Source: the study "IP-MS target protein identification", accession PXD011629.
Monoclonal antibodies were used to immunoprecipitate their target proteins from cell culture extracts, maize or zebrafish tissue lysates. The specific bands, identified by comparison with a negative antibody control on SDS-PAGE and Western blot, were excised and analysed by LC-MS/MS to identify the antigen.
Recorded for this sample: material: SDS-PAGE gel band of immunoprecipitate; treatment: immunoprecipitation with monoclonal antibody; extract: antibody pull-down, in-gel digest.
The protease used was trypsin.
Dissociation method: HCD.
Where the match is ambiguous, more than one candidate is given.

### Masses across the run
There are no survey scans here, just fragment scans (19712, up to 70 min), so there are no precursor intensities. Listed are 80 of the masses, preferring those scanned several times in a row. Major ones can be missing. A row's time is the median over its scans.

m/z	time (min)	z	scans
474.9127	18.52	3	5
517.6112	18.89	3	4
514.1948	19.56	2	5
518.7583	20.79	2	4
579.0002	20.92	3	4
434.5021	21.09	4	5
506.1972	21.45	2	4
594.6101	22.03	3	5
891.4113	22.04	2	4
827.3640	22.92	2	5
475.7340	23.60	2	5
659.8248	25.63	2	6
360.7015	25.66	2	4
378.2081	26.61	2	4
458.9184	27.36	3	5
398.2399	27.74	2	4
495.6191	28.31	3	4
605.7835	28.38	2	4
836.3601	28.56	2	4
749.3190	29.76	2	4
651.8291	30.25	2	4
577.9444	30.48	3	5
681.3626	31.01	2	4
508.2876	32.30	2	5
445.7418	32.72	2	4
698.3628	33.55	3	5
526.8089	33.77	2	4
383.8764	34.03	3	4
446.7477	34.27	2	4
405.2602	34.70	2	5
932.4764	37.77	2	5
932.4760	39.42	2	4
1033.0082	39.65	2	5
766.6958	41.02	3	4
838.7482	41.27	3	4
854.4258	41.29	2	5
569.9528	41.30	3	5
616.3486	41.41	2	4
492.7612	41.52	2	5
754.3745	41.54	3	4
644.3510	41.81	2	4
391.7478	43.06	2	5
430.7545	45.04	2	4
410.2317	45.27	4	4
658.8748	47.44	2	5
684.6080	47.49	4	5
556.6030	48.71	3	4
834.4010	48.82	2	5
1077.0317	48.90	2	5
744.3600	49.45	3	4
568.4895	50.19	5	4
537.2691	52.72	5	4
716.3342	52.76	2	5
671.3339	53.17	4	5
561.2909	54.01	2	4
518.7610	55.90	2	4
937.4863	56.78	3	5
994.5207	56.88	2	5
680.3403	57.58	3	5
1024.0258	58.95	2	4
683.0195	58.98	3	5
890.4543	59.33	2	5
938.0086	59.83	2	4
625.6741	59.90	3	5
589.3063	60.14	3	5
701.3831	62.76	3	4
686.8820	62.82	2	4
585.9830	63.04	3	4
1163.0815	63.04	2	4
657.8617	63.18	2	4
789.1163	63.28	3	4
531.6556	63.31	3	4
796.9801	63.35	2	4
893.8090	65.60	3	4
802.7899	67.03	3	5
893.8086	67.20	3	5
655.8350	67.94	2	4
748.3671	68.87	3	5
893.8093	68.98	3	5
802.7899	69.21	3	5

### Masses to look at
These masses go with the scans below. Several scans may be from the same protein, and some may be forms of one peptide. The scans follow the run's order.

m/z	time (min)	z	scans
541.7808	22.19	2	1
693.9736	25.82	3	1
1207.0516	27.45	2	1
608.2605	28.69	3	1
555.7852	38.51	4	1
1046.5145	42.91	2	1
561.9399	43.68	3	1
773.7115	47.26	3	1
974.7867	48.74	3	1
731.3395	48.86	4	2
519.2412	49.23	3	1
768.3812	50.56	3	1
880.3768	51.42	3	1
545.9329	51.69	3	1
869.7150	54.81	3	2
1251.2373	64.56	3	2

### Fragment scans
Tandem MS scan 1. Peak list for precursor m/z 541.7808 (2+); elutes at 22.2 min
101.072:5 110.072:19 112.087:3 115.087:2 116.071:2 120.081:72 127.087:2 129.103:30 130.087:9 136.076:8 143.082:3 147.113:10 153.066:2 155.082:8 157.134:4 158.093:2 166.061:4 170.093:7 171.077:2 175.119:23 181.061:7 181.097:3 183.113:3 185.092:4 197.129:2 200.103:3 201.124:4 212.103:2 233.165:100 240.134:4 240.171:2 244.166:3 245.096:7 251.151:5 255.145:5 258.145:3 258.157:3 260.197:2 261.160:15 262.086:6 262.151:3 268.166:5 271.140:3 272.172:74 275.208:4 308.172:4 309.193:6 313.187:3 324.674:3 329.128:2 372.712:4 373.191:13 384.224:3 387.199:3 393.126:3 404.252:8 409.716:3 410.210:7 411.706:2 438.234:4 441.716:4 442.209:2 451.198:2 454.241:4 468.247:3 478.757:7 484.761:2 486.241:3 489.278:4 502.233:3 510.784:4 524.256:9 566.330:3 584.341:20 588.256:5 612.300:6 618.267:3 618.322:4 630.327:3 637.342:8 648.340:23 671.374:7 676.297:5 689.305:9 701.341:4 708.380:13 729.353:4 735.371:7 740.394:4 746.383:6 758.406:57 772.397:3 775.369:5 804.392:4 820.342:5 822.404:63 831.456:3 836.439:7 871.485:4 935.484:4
Match: FISSPM(+15.99)KEK
P(correct): 99%
Ions assigned: immonium F (120.081), y1-H2O+ (129.103), y1-NH3+ (130.087), y1+ (147.113), a2+ (233.165), y2-H2O+ (258.145), b2+ (261.160), y5++ (324.674), int(PM(+15.99)K) (373.191), y3+ (404.252), y7++ (411.706), y8++ (468.247), int(PM(+15.99)KE) (502.233), y5-CH4SO+ (584.341), y5-H2O+ (630.327), y5+ (648.340), y6-CH4SO+ (671.374), y6+ (735.371), y7-CH4SO+ (758.406), y7-H2O+ (804.392), y7+ (822.404), y8-CH4SO+ (871.485), y8+ (935.484)

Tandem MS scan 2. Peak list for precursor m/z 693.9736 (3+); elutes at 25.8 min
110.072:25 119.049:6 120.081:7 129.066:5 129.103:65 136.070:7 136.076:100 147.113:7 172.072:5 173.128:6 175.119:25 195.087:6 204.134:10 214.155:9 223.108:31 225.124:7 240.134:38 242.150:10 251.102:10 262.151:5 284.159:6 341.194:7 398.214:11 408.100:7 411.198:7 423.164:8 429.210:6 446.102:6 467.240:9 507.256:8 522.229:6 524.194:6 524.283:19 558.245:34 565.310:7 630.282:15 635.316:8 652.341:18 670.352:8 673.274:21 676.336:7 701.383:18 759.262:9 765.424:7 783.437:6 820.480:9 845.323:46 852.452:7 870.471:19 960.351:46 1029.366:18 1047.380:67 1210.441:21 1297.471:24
Match: EKGNIQLSYSDGDDC(+57.02)GHGK
P(correct): 99%
Ions assigned: immonium H (110.072), y1-H2O+ (129.103), immonium Y (136.076), y1+ (147.113), int(GN) (172.072), int(GH) (195.087), y2+ (204.134), int(IQ-CO) (214.155), int(SY-CO) (223.108), b2-H2O+ (240.134), int(IQ) (242.150), int(SY) (251.102), y3+ (341.194), y4+ (398.214), b4-H2O+ (411.198), y8++ (423.164), b4+ (429.210), y10++ (524.194), b5-H2O+ (524.283), y5+ (558.245), b6-H2O+ (652.341), b6+ (670.352), y6+ (673.274), b7-H2O+ (765.424), b7+ (783.437), y8+ (845.323), b8-H2O+ (852.452), b8+ (870.471), y9+ (960.351), y10-H2O+ (1029.366), y10+ (1047.380), y11+ (1210.441), y12+ (1297.471)

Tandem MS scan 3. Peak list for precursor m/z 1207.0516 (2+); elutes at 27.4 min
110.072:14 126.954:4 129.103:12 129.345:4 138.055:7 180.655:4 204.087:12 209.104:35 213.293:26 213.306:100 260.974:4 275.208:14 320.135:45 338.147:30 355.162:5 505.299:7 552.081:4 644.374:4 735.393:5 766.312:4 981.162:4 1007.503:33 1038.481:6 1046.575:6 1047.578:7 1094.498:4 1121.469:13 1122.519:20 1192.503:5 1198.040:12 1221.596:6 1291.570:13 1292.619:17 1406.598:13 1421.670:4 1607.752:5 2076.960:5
Match: HAEPEQNWEAVDGSQTETEKK
P(correct): 99%
Ions assigned: immonium H (110.072), y1-H2O+ (129.103), b2+ (209.104), y2+ (275.208), b3-H2O+ (320.135), b3+ (338.147), int(PEQ) (355.162), y4+ (505.299), y6+ (735.393), y9+ (1007.503), y18++ (1038.481), y19-NH3++ (1094.498), b9+ (1121.469), y10+ (1122.519), b10+ (1192.503), precursor-H2O++ (1198.040), y11+ (1221.596), b11+ (1291.570), b12+ (1406.598), y13+ (1421.670), y14+ (1607.752)

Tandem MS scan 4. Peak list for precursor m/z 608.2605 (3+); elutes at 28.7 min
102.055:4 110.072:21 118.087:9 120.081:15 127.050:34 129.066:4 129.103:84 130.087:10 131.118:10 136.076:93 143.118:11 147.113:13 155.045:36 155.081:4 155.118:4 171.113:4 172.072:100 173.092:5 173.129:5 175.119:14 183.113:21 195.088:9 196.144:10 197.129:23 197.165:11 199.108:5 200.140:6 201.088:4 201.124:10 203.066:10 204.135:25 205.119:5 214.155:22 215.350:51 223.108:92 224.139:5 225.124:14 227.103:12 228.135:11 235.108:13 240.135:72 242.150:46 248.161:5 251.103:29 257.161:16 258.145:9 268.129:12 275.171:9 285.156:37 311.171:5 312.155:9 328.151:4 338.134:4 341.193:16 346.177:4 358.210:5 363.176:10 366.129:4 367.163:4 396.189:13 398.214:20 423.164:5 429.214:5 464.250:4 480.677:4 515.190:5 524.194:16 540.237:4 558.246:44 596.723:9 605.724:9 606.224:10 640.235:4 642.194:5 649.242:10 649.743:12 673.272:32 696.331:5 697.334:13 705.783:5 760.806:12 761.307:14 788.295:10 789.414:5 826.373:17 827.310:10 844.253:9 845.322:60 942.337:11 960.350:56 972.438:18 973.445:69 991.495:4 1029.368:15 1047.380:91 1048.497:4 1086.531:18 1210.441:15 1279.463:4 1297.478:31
Relative to scan 2, this peptide measures about 257.14 Da lighter. Shared peaks include scan 2's y6+, y8+, y8++, y9+, y10+, y10++, y11+ and y12+. Moved by the same mass: scan 2's b4+ to 172.072 (b2+ here).
Match: GNIQLSYSDGDDC(+57.02)GHGK
P(correct): 99%
Ions assigned: immonium H (110.072), y1-H2O+ (129.103), y1-NH3+ (130.087), immonium Y (136.076), y1+ (147.113), b2-NH3+ (155.045), b2+ (172.072), int(LS-CO) (173.129), int(LS-H2O) (183.113), int(GH) (195.088), int(NI-CO) (200.140), int(LS) (201.124), int(SD) (203.066), y2+ (204.135), int(IQ-CO) (214.155), int(SY-CO) (223.108), int(NI) (228.135), int(IQ) (242.150), int(SY) (251.103), a3+ (257.161), b3-NH3+ (268.129), b3+ (285.156), int(SYS) (338.134), y3+ (341.193), int(YSD) (366.129), b4-NH3+ (396.189), y4+ (398.214), y8++ (423.164), y9++ (480.677), y10-H2O++ (515.190), y10++ (524.194), y5+ (558.246), y11-H2O++ (596.723), y11++ (605.724), y11++ M+1 (606.224), y12-H2O++ (640.235), y12++ (649.242), y12++ M+1 (649.743), y6+ (673.272), y13++ (705.783), y14-H2O++ (760.806), y14-NH3++ (761.307), y7+ (788.295), y8-H2O+ (827.310), y8+ (845.322), y9-H2O+ (942.337), y9+ (960.350), y10-H2O+ (1029.368), y10+ (1047.380), y11+ (1210.441), y12-H2O+ (1279.463), y12+ (1297.478)

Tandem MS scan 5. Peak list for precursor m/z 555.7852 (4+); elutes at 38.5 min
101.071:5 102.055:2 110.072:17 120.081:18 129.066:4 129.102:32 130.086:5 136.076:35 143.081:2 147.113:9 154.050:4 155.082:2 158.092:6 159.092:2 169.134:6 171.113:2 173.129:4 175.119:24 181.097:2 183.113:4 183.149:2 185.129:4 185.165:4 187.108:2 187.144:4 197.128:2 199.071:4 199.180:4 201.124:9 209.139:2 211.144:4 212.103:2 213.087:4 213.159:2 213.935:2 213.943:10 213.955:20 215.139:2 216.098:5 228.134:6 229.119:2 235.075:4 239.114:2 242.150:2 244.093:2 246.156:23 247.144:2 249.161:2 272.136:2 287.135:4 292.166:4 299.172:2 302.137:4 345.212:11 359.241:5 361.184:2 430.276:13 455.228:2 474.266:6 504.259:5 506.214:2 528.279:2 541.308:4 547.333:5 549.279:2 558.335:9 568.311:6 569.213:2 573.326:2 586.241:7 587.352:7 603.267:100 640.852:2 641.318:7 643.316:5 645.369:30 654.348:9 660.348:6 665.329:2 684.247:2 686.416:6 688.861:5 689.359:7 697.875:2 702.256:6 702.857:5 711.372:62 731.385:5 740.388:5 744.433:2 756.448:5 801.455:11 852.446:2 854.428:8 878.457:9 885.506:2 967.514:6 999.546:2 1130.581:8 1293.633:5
Match: KYYINVC(+57.02)RPLNPVPGC(+57.02)NR
P(correct): 99%
Ions assigned: immonium Y (136.076), y1-NH3+ (158.092), y1+ (175.119), y2-NH3+ (272.136), b2+ (292.166), y5++ (302.137), b3+ (455.228), y4+ (506.214), b8++ (549.279), b4+ (568.311), y5-NH3+ (586.241), y5+ (603.267), b10++ (654.348), b5-NH3+ (665.329), b11-NH3++ (702.857), b11++ (711.372)
Apparently also in the isolation window: SM(+15.99)FAGVPTMR (2+), giving b2+ (235.075), y4+ (504.259), y6+ (660.348), y7+ (731.385), y8+ (878.457)

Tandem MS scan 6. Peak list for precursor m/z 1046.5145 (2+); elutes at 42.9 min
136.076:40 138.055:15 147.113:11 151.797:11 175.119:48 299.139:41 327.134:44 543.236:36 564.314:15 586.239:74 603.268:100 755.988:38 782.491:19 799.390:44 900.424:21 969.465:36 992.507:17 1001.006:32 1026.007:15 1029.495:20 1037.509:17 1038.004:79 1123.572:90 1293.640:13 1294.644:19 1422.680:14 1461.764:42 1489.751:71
Relative to scan 5, the neutral mass is about 128.10 Da lighter. Shared peaks include that scan's y1+ and y5+. Moved by the same mass: scan 5's b3+ to 327.134 (b2+ here).
Match: YYINVC(+57.02)RPLNPVPGC(+57.02)NR
P(correct): 90%
Ions assigned: immonium Y (136.076), y1+ (175.119), a2+ (299.139), b2+ (327.134), y5-NH3+ (586.239), y5+ (603.268), y7+ (799.390), b7+ (969.465), precursor-H2O++ (1037.509), precursor-NH3++ (1038.004), y10+ (1123.572), b10+ (1293.640), b10+ M+1 (1294.644), y12-NH3+ (1422.680), a12+ (1461.764), b12+ (1489.751)

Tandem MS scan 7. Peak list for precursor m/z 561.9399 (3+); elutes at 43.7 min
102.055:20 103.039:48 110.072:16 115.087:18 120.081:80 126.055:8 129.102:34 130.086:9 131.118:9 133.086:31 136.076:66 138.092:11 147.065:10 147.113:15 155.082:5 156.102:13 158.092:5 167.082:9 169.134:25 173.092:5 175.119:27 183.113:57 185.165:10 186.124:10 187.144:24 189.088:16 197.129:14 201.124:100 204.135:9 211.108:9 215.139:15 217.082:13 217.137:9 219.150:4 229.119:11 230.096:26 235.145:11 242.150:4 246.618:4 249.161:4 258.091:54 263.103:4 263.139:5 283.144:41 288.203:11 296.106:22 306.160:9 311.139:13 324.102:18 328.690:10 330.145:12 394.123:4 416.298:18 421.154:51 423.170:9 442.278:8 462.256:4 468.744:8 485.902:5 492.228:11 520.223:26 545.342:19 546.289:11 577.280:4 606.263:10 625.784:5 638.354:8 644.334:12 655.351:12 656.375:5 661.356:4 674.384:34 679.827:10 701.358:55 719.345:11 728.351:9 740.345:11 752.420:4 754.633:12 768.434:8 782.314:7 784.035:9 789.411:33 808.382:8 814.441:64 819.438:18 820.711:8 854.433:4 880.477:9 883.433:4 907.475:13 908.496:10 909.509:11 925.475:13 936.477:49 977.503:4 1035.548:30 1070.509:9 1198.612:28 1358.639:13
Match: EVPC(+57.02)YVFDEELRK
P(correct): 99%
Ions assigned: a1+ (102.055), immonium F (120.081), y1-H2O+ (129.102), y1-NH3+ (130.086), immonium Y (136.076), y1+ (147.113), a2+ (201.124), b2-H2O+ (211.108), b2+ (229.119), y5-H2O++ (328.690), y3+ (416.298), int(PC(+57.02)Y) (421.154), int(C(+57.02)YV) (423.170), y7++ (468.744), y11+++ (485.902), int(VPC(+57.02)Y) (520.223), y4+ (545.342), y5-H2O+ (656.375), y5+ (674.384), y10++ (679.827), y11-H2O++ (719.345), y11++ (728.351), int(PC(+57.02)YVFD) (782.314), y6+ (789.411), y7+ (936.477), y8+ (1035.548), y9+ (1198.612), y10+ (1358.639)

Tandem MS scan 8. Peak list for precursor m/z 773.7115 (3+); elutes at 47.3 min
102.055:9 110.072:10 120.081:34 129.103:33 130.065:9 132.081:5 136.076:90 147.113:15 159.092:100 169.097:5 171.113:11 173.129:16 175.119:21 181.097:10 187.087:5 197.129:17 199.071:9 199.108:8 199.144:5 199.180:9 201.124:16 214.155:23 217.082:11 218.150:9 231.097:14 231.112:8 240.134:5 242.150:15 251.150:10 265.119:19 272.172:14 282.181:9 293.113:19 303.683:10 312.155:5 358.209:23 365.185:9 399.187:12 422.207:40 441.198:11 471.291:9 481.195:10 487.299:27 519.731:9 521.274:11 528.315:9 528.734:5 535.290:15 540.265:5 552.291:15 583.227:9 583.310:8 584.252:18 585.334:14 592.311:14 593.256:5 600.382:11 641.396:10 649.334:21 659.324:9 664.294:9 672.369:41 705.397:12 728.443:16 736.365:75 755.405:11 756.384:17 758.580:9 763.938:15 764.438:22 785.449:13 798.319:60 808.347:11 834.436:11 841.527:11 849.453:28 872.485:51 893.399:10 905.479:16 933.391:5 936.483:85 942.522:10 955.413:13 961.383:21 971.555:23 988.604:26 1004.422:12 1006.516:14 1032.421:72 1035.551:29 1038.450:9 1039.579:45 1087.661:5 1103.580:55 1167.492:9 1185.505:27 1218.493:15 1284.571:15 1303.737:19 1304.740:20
Match: YEKDQGSFTEVVSISNLGM(+15.99)AK
P(correct): 99%
Ions assigned: immonium E (102.055), immonium F (120.081), y1-H2O+ (129.103), immonium Y (136.076), y1+ (147.113), y2-NH3+ (201.124), y2+ (218.150), a2+ (265.119), b2+ (293.113), y4-CH4SO+ (358.209), y3+ (365.185), y4+ (422.207), y5-CH4SO+ (471.291), b9-H2O++ (519.731), b9++ (528.734), y5+ (535.290), b10-H2O++ (584.252), y6-CH4SO+ (585.334), b10++ (593.256), y6+ (649.334), b5+ (664.294), y7-CH4SO+ (672.369), y7+ (736.365), y8-CH4SO+ (785.449), b7+ (808.347), y8+ (849.453), y9-CH4SO+ (872.485), y9+ (936.483), b8+ (955.413), y10-CH4SO+ (971.555), y10+ (1035.551), b9-H2O+ (1038.450), b10-H2O+ (1167.492), b10+ (1185.505), b11+ (1284.571)
Apparently also in the isolation window: HLC(+57.02)GDTNYAWPTAEIAVM(+15.99)GAK (3+), giving b2+ (251.150), y5+ (521.274), b5+ (583.227), y6+ (592.311), y7+ (705.397), b7+ (798.319), y8+ (834.436), y9+ (905.479), b8+ (961.383), y10+ (1006.516), b9+ (1032.421), y11+ (1103.580), b10+ (1218.493)

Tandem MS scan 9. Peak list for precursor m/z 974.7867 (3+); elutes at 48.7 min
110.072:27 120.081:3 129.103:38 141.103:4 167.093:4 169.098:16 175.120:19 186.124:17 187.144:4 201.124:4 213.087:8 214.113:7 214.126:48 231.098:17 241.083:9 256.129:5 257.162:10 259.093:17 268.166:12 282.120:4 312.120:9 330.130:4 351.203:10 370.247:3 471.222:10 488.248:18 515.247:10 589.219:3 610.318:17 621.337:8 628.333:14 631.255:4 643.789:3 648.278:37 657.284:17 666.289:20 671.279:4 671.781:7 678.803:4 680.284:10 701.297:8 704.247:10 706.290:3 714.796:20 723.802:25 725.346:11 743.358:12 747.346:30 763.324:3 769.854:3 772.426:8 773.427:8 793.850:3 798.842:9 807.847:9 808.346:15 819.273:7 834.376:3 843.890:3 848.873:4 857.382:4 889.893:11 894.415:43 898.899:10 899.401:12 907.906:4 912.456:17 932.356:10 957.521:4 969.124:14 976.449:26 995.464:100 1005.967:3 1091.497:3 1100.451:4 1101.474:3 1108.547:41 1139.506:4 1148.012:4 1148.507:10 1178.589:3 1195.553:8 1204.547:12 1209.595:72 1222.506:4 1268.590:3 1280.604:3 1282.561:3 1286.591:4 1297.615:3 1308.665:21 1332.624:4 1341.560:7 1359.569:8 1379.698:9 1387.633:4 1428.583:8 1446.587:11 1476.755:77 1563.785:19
Match: EEAGKLDFC(+57.02)DGHSPAVTITFVC(+57.02)PSER
P(correct): 99%
Ions assigned: immonium H (110.072), immonium F (120.081), int(PA-CO) (141.103), int(PA) (169.098), y1+ (175.120), int(GK) (186.124), int(VT) (201.124), a2+ (231.098), b2-H2O+ (241.083), int(SPA) (256.129), int(AGK) (257.162), b2+ (259.093), int(PAV) (268.166), int(GHS) (282.120), b3-H2O+ (312.120), b3+ (330.130), int(AGKL) (370.247), y4-NH3+ (471.222), y4+ (488.248), b5+ (515.247), b6-H2O+ (610.318), b6+ (628.333), y5-NH3+ (631.255), y5+ (648.278), b12-H2O++ (671.279), b12-H2O++ M+1 (671.781), b12++ (680.284), b13-H2O++ (714.796), b13++ (723.802), b7-H2O+ (725.346), b7+ (743.358), y6+ (747.346), b14-H2O++ (763.324), b15-H2O++ (798.842), b15++ (807.847), b15++ M+1 (808.346), b16-NH3++ (848.873), b16++ (857.382), y7+ (894.415), b17-H2O++ (898.899), b17-H2O++ M+1 (899.401), b17++ (907.906), y8+ (995.464), b19-H2O++ (1005.967), y9+ (1108.547), y20-NH3++ (1139.506), y20++ (1148.012), y20++ M+1 (1148.507), y21-H2O++ (1195.553), y21++ (1204.547), y10+ (1209.595), b11+ (1222.506), y11+ (1308.665), y24++ (1332.624), b12-H2O+ (1341.560), b12+ (1359.569), y12+ (1379.698), b13-H2O+ (1428.583), b13+ (1446.587), y13+ (1476.755), y14+ (1563.785)

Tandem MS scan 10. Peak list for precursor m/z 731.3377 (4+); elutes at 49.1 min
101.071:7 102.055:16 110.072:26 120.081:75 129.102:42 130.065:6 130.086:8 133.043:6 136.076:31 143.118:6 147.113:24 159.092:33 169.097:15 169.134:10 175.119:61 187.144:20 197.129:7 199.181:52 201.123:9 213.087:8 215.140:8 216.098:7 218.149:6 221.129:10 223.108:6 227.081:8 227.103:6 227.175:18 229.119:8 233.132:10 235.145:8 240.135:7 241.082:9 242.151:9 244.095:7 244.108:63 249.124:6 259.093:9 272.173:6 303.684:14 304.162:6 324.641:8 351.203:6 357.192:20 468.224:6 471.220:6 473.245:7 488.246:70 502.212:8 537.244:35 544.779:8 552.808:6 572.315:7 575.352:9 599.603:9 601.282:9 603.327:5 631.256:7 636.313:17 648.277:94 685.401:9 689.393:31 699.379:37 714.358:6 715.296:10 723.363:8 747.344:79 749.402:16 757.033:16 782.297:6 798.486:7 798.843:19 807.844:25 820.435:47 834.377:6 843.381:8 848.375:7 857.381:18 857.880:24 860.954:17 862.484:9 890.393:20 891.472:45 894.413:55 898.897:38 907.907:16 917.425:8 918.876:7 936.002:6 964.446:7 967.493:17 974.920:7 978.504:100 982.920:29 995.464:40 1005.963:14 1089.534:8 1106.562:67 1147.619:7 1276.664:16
The same neutral mass as scan 9, at another charge and at about the same time. Recurring here: scan 9's b16++, b17++, y1+, y4+, y5+, y6+, y7+ and y8+.
Match: EEAGKLDFC(+57.02)DGHSPAVTITFVC(+57.02)PSER
P(correct): 90%
Ions assigned: a1+ (102.055), immonium H (110.072), immonium F (120.081), immonium C(cam) (133.043), y1+ (175.119), b2-H2O+ (241.082), b5-H2O++ (249.124), b2+ (259.093), y2+ (304.162), y5++ (324.641), y4-NH3+ (471.220), y4+ (488.246), y5-NH3+ (631.256), y5+ (648.277), y6+ (747.344), b15-H2O++ (798.843), b15++ (807.844), b16-H2O++ (848.375), b16++ (857.381), b16++ M+1 (857.880), y7+ (894.413), b17-H2O++ (898.897), b17++ (907.907), b18++ (964.446), y8+ (995.464), b19-H2O++ (1005.963)
Apparently also in the isolation window: WGIQSAMNTSIVR (2+), giving b2+ (244.108), b3+ (357.192), y5+ (575.352), y6+ (689.393), y7+ (820.435), y8+ (891.472), y9+ (978.504), y10+ (1106.562), y12+ (1276.664)

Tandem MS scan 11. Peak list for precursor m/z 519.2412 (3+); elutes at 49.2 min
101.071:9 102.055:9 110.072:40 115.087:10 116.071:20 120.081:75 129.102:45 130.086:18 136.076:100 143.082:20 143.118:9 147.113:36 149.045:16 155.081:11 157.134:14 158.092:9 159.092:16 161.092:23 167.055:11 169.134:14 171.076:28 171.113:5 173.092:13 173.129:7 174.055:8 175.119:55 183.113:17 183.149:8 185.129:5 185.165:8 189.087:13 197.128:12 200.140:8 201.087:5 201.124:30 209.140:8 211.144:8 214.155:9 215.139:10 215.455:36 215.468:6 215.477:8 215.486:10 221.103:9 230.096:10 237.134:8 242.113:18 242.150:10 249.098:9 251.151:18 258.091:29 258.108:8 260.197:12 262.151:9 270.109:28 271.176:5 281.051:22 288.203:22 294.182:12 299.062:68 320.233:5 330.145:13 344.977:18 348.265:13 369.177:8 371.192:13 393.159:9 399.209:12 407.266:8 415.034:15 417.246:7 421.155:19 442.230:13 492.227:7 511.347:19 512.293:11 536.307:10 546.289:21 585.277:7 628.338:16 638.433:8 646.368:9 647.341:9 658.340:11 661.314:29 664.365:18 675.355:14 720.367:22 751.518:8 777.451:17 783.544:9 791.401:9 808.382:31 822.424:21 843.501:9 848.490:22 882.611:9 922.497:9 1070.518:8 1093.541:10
Compared with scan 7, the neutral mass is about 128.10 Da lighter. Shifted by that mass: that scan's y3+ to 288.203 (y2+ here), y4+ to 417.246 (y3+ here), y5+ to 546.289 (y4+ here), y6+ to 661.314 (y5+ here), y7+ to 808.382 (y6+ here).
Match: EVPC(+57.02)YVFDEELR
P(correct): 99%
Ions assigned: a1+ (102.055), immonium F (120.081), immonium Y (136.076), y1-NH3+ (158.092), y1+ (175.119), a2+ (201.124), y2-NH3+ (271.176), y2+ (288.203), y3+ (417.246), int(PC(+57.02)Y) (421.155), y4+ (546.289), y5+ (661.314), y6+ (808.382), y8+ (1070.518)

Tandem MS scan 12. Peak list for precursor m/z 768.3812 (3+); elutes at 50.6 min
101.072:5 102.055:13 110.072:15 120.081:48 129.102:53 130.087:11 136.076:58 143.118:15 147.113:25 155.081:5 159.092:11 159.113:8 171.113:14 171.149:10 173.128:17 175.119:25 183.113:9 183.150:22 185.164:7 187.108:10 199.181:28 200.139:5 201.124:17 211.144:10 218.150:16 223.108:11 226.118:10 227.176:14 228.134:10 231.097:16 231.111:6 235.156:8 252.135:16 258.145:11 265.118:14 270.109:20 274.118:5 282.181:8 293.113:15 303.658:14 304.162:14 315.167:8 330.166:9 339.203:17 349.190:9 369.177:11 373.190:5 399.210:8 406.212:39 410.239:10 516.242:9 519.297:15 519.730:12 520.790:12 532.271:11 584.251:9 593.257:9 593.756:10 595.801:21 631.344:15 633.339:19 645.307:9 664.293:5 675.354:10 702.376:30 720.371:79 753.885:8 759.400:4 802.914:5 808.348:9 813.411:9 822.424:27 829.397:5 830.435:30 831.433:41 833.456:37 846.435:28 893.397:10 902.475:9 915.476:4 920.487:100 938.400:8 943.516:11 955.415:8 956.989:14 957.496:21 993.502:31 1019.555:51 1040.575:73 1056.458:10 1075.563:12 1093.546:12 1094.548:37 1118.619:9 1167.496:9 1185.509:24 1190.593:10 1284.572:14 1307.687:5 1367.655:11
Against scan 8, this peptide measures about 15.99 Da lighter. Shared peaks include scan 8's b5+, b7+, b8+, b10+, b10++, b11+, y1+ and y2+. Shifted by that mass: that scan's y3+ to 349.190, y4+ to 406.212, y5+ to 519.297, y6+ to 633.339, y7+ to 720.371.
Match: YEKDQGSFTEVVSISNLGMAK
P(correct): 99%
Ions assigned: immonium Q (101.072), immonium E (102.055), immonium F (120.081), y1-H2O+ (129.102), y1-NH3+ (130.087), immonium Y (136.076), y1+ (147.113), y2-H2O+ (200.139), y2-NH3+ (201.124), y2+ (218.150), a2+ (265.118), b2+ (293.113), int(ISN) (315.167), int(TEV) (330.166), y3+ (349.190), int(LGMA) (373.190), y4+ (406.212), y5+ (519.297), b9-H2O++ (519.730), b10-H2O++ (584.251), b10++ (593.257), b10++ M+1 (593.756), y6+ (633.339), b5+ (664.293), y7+ (720.371), b7+ (808.348), y8+ (833.456), y9-H2O+ (902.475), y9+ (920.487), b8+ (955.415), y10+ (1019.555), b9+ (1056.458), y11+ (1118.619), b10-H2O+ (1167.496), b10+ (1185.509), b11+ (1284.572)

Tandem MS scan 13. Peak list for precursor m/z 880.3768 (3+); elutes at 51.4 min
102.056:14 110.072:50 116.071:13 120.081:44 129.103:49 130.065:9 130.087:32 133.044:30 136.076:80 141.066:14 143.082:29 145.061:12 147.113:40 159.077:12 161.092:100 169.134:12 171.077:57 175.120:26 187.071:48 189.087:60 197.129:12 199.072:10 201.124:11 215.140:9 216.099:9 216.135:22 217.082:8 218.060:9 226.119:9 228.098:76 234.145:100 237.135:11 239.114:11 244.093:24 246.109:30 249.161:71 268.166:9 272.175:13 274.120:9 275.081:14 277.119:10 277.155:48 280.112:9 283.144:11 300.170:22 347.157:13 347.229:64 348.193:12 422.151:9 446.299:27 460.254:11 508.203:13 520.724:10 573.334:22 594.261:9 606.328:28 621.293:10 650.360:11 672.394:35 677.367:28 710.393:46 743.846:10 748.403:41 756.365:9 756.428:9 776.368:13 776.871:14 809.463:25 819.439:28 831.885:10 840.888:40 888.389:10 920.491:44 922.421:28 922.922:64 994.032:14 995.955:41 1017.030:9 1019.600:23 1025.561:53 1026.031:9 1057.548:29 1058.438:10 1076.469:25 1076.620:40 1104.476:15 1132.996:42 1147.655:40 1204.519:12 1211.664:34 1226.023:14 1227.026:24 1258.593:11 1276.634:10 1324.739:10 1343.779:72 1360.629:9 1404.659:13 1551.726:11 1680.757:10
Match: TSGEGGC(+57.02)FYEFEW(+31.99)HTAAAC(+57.02)VLSK
P(correct): 90%
Ions assigned: immonium E (102.056), immonium H (110.072), immonium F (120.081), y1-H2O+ (129.103), y1-NH3+ (130.087), immonium C(cam) (133.044), immonium Y (136.076), int(AA) (143.082), int(SG) (145.061), y1+ (147.113), int(GE-CO) (159.077), a2+ (161.092), b2-H2O+ (171.077), int(GE) (187.071), b2+ (189.087), int(LS) (201.124), y4-NH3++ (215.140), y2-H2O+ (216.135), int(GC(+57.02)) (218.060), b3-H2O+ (228.098), y2+ (234.145), int(HT) (239.114), int(GEG) (244.093), b3+ (246.109), int(GGC(+57.02)) (275.081), int(EF) (277.119), y3+ (347.229), int(GGC(+57.02)F) (422.151), y4+ (446.299), y5+ (606.328), y6+ (677.367), y7+ (748.403), y13++ (776.368), y13++ M+1 (776.871), y8+ (819.439), y14-H2O++ (831.885), y14++ (840.888), y9+ (920.491), y15++ (922.421), y16++ (995.955), y10+ (1057.548), y18++ (1104.476), y19++ (1132.996), y21++ (1226.023), y11-NH3+ (1258.593), y12+ (1404.659), y13+ (1551.726), y14+ (1680.757)

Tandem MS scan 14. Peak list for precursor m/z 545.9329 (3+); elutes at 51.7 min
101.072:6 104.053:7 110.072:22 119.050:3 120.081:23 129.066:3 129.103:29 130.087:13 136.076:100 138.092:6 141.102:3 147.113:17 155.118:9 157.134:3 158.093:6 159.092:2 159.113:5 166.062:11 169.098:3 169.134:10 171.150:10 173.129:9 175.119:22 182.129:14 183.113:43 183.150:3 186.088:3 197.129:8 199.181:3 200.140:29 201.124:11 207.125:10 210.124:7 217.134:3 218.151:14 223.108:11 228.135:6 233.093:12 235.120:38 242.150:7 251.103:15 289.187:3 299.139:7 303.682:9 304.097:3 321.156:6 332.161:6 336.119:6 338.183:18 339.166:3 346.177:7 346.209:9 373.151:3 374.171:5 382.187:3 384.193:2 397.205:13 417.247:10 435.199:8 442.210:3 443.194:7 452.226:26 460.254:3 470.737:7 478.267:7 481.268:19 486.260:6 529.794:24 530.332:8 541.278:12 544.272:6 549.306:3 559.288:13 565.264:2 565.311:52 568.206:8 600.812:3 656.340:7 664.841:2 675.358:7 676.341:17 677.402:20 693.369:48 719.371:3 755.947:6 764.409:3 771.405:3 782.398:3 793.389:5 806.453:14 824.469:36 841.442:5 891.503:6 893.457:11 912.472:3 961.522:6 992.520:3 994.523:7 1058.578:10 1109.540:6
Match: LSYYDGMIQLNYR
P(correct): 99%
Ions assigned: immonium Q (101.072), immonium M (104.053), immonium Y (136.076), y1-NH3+ (158.093), a2+ (173.129), y1+ (175.119), b2-H2O+ (183.113), b2+ (201.124), int(DGM) (304.097), y2-NH3+ (321.156), int(YDG) (336.119), y2+ (338.183), b3-H2O+ (346.177), y3-NH3+ (435.199), y3+ (452.226), y4+ (565.311), y5-NH3+ (676.341), y5+ (693.369), y6+ (806.453), y8+ (994.523), y9+ (1109.540)

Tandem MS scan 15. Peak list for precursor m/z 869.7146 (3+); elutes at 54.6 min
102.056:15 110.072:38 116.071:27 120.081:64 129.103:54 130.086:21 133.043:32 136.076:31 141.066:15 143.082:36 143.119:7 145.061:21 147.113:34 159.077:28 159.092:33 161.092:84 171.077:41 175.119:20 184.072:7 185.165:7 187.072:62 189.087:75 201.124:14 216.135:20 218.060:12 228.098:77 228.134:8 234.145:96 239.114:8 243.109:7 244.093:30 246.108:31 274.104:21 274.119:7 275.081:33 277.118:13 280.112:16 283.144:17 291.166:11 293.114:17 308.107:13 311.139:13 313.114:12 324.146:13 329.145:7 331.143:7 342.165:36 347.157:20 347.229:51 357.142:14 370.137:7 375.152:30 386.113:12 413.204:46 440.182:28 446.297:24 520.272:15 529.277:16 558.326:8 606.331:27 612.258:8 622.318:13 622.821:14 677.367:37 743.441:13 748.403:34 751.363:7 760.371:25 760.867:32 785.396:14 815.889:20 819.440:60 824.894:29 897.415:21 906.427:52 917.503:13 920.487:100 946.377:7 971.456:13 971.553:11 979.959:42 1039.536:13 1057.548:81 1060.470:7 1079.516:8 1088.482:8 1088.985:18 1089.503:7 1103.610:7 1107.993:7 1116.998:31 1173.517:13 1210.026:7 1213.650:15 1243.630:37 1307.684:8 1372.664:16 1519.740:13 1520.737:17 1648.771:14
Compared with scan 13, this peptide measures about 31.99 Da lighter. Recurring here: that scan's y3+, y4+, y5+, y6+, y7+, y8+, y9+ and y10+. Shifted by that mass, divided by the ion's charge: that scan's y12+ to 1372.664, y13+ to 1519.740, y13++ to 760.371, y14+ to 1648.771, y14++ to 824.894.
Match: TSGEGGC(+57.02)FYEFEWHTAAAC(+57.02)VLSK
P(correct): 99%
Ions assigned: immonium E (102.056), immonium H (110.072), immonium F (120.081), y1-H2O+ (129.103), y1-NH3+ (130.086), immonium C(cam) (133.043), immonium Y (136.076), int(AA) (143.082), int(SG) (145.061), y1+ (147.113), int(GE-CO) (159.077), immonium W (159.092), a2+ (161.092), b2-H2O+ (171.077), int(GE) (187.072), b2+ (189.087), int(LS) (201.124), y2-H2O+ (216.135), int(GC(+57.02)) (218.060), b3-H2O+ (228.098), y2+ (234.145), int(HT) (239.114), int(GEG) (244.093), b3+ (246.108), int(SGE) (274.104), int(GGC(+57.02)) (275.081), int(EF) (277.118), int(C(+57.02)F-CO) (280.112), int(FY-CO) (283.144), int(YE) (293.114), int(C(+57.02)F) (308.107), int(FY) (311.139), int(WH) (324.146), int(AC(+57.02)V) (331.143), a4+ (347.157), y3+ (347.229), b4-H2O+ (357.142), b4+ (375.152), int(FYE) (440.182), y4+ (446.297), y10-H2O++ (520.272), y10++ (529.277), y5+ (606.331), y11++ (622.318), y11++ M+1 (622.821), y6+ (677.367), y7+ (748.403), y13-H2O++ (751.363), y13++ (760.371), y13++ M+1 (760.867), y14-H2O++ (815.889), y8+ (819.440), y14++ (824.894), y15-H2O++ (897.415), y15++ (906.427), y9+ (920.487), y16-NH3++ (971.456), y16++ (979.959), y10-H2O+ (1039.536), y10+ (1057.548), y18++ (1088.482), y18++ M+1 (1088.985), y19-H2O++ (1107.993), y19++ (1116.998), y21++ (1210.026), y11+ (1243.630), y12+ (1372.664), y13+ (1519.740), y13+ M+1 (1520.737), y14+ (1648.771)

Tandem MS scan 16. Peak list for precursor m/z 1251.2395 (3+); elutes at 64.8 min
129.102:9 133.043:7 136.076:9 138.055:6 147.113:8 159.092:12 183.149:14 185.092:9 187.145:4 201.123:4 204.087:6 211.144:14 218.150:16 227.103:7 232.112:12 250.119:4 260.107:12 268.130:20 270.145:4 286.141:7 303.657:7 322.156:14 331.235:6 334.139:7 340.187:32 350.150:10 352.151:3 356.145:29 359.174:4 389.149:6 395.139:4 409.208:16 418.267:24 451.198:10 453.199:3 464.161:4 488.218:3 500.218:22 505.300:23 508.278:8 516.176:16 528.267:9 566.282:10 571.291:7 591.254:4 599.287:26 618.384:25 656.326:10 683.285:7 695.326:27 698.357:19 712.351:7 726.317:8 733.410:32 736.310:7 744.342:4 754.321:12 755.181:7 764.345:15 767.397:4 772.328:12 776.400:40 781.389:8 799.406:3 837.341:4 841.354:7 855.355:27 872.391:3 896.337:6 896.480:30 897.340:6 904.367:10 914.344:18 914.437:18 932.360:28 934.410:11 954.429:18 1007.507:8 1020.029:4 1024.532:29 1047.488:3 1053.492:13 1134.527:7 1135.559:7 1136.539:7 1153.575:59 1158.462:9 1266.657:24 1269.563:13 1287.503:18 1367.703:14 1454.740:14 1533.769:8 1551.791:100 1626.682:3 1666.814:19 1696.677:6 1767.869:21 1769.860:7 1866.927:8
Match: WYTSYAC(+57.02)PEEPLEC(+57.02)VVTDPSTLEQYDLSSLAK
P(correct): 99%
Ions assigned: y1-H2O+ (129.102), immonium C(cam) (133.043), immonium Y (136.076), y1+ (147.113), immonium W (159.092), int(PL-CO) (183.149), int(PS) (185.092), y2-NH3+ (201.123), int(PL) (211.144), y2+ (218.150), int(PE) (227.103), int(C(+57.02)V-CO) (232.112), int(C(+57.02)V) (260.107), int(PST-H2O) (268.130), int(PST) (286.141), a2+ (322.156), y3+ (331.235), int(YTS-H2O) (334.139), int(EPL) (340.187), b2+ (350.150), int(YTS) (352.151), int(PEE) (356.145), int(C(+57.02)VV) (359.174), int(EC(+57.02)V) (389.149), int(YAC(+57.02)) (395.139), y4+ (418.267), b3+ (451.198), int(PEEP) (453.199), int(EC(+57.02)VV) (488.218), int(PLEC(+57.02)) (500.218), y5+ (505.300), int(C(+57.02)PEE) (516.176), int(PSTLE) (528.267), int(PEEPL) (566.282), int(PLEC(+57.02)V) (599.287), y6+ (618.384), int(PSTLEQ) (656.326), b5-H2O+ (683.285), int(PEEPLE) (695.326), int(PLEC(+57.02)VV) (698.357), y7+ (733.410), b6-H2O+ (754.321), y14-H2O++ (767.397), b6+ (772.328), y14++ (776.400), y8+ (896.480), a7+ (904.367), b7-H2O+ (914.344), b7+ (932.360), y9-NH3+ (1007.507), y9+ (1024.532), y10-H2O+ (1135.559), y10-NH3+ (1136.539), y10+ (1153.575), b9+ (1158.462), y11+ (1266.657), b10+ (1287.503), y12+ (1367.703), y13+ (1454.740), y14-H2O+ (1533.769), y14+ (1551.791), b13+ (1626.682), y15+ (1666.814), y16+ (1767.869), y17+ (1866.927)

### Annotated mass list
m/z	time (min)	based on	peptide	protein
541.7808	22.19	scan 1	FISSPM(+15.99)KEK	IGF2R
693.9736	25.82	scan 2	EKGNIQLSYSDGDDC(+57.02)GHGK	IGF2R
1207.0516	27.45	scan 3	HAEPEQNWEAVDGSQTETEKK	IGF2R
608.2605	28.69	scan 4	GNIQLSYSDGDDC(+57.02)GHGK	IGF2R
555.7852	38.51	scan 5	KYYINVC(+57.02)RPLNPVPGC(+57.02)NR	IGF2R
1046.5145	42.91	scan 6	YYINVC(+57.02)RPLNPVPGC(+57.02)NR	IGF2R
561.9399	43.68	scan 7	EVPC(+57.02)YVFDEELRK	IGF2R
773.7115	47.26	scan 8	YEKDQGSFTEVVSISNLGM(+15.99)AK	IGF2R
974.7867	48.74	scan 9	EEAGKLDFC(+57.02)DGHSPAVTITFVC(+57.02)PSER	IGF2R
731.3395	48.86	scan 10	EEAGKLDFC(+57.02)DGHSPAVTITFVC(+57.02)PSER	IGF2R
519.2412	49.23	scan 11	EVPC(+57.02)YVFDEELR	IGF2R
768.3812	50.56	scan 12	YEKDQGSFTEVVSISNLGMAK	IGF2R
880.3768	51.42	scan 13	TSGEGGC(+57.02)FYEFEW(+31.99)HTAAAC(+57.02)VLSK	IGF2R
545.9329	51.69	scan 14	LSYYDGMIQLNYR	IGF2R
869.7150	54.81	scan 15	TSGEGGC(+57.02)FYEFEWHTAAAC(+57.02)VLSK	IGF2R
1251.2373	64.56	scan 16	WYTSYAC(+57.02)PEEPLEC(+57.02)VVTDPSTLEQYDLSSLAK	IGF2R

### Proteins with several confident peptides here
- Scans 1, 2, 3, 4, 5, 6, 7, 8, 9, 10, 11, 12, 13, 14, 15 and 16: 13 peptides of Cation-independent mannose-6-phosphate receptor (IGF2R, P11717, Homo sapiens). These scans cover residues 171-183, 267-292, 492-512, 551-576, 599-621, 698-710, 754-785, 808-825 and 834-854 of its 2491 residues.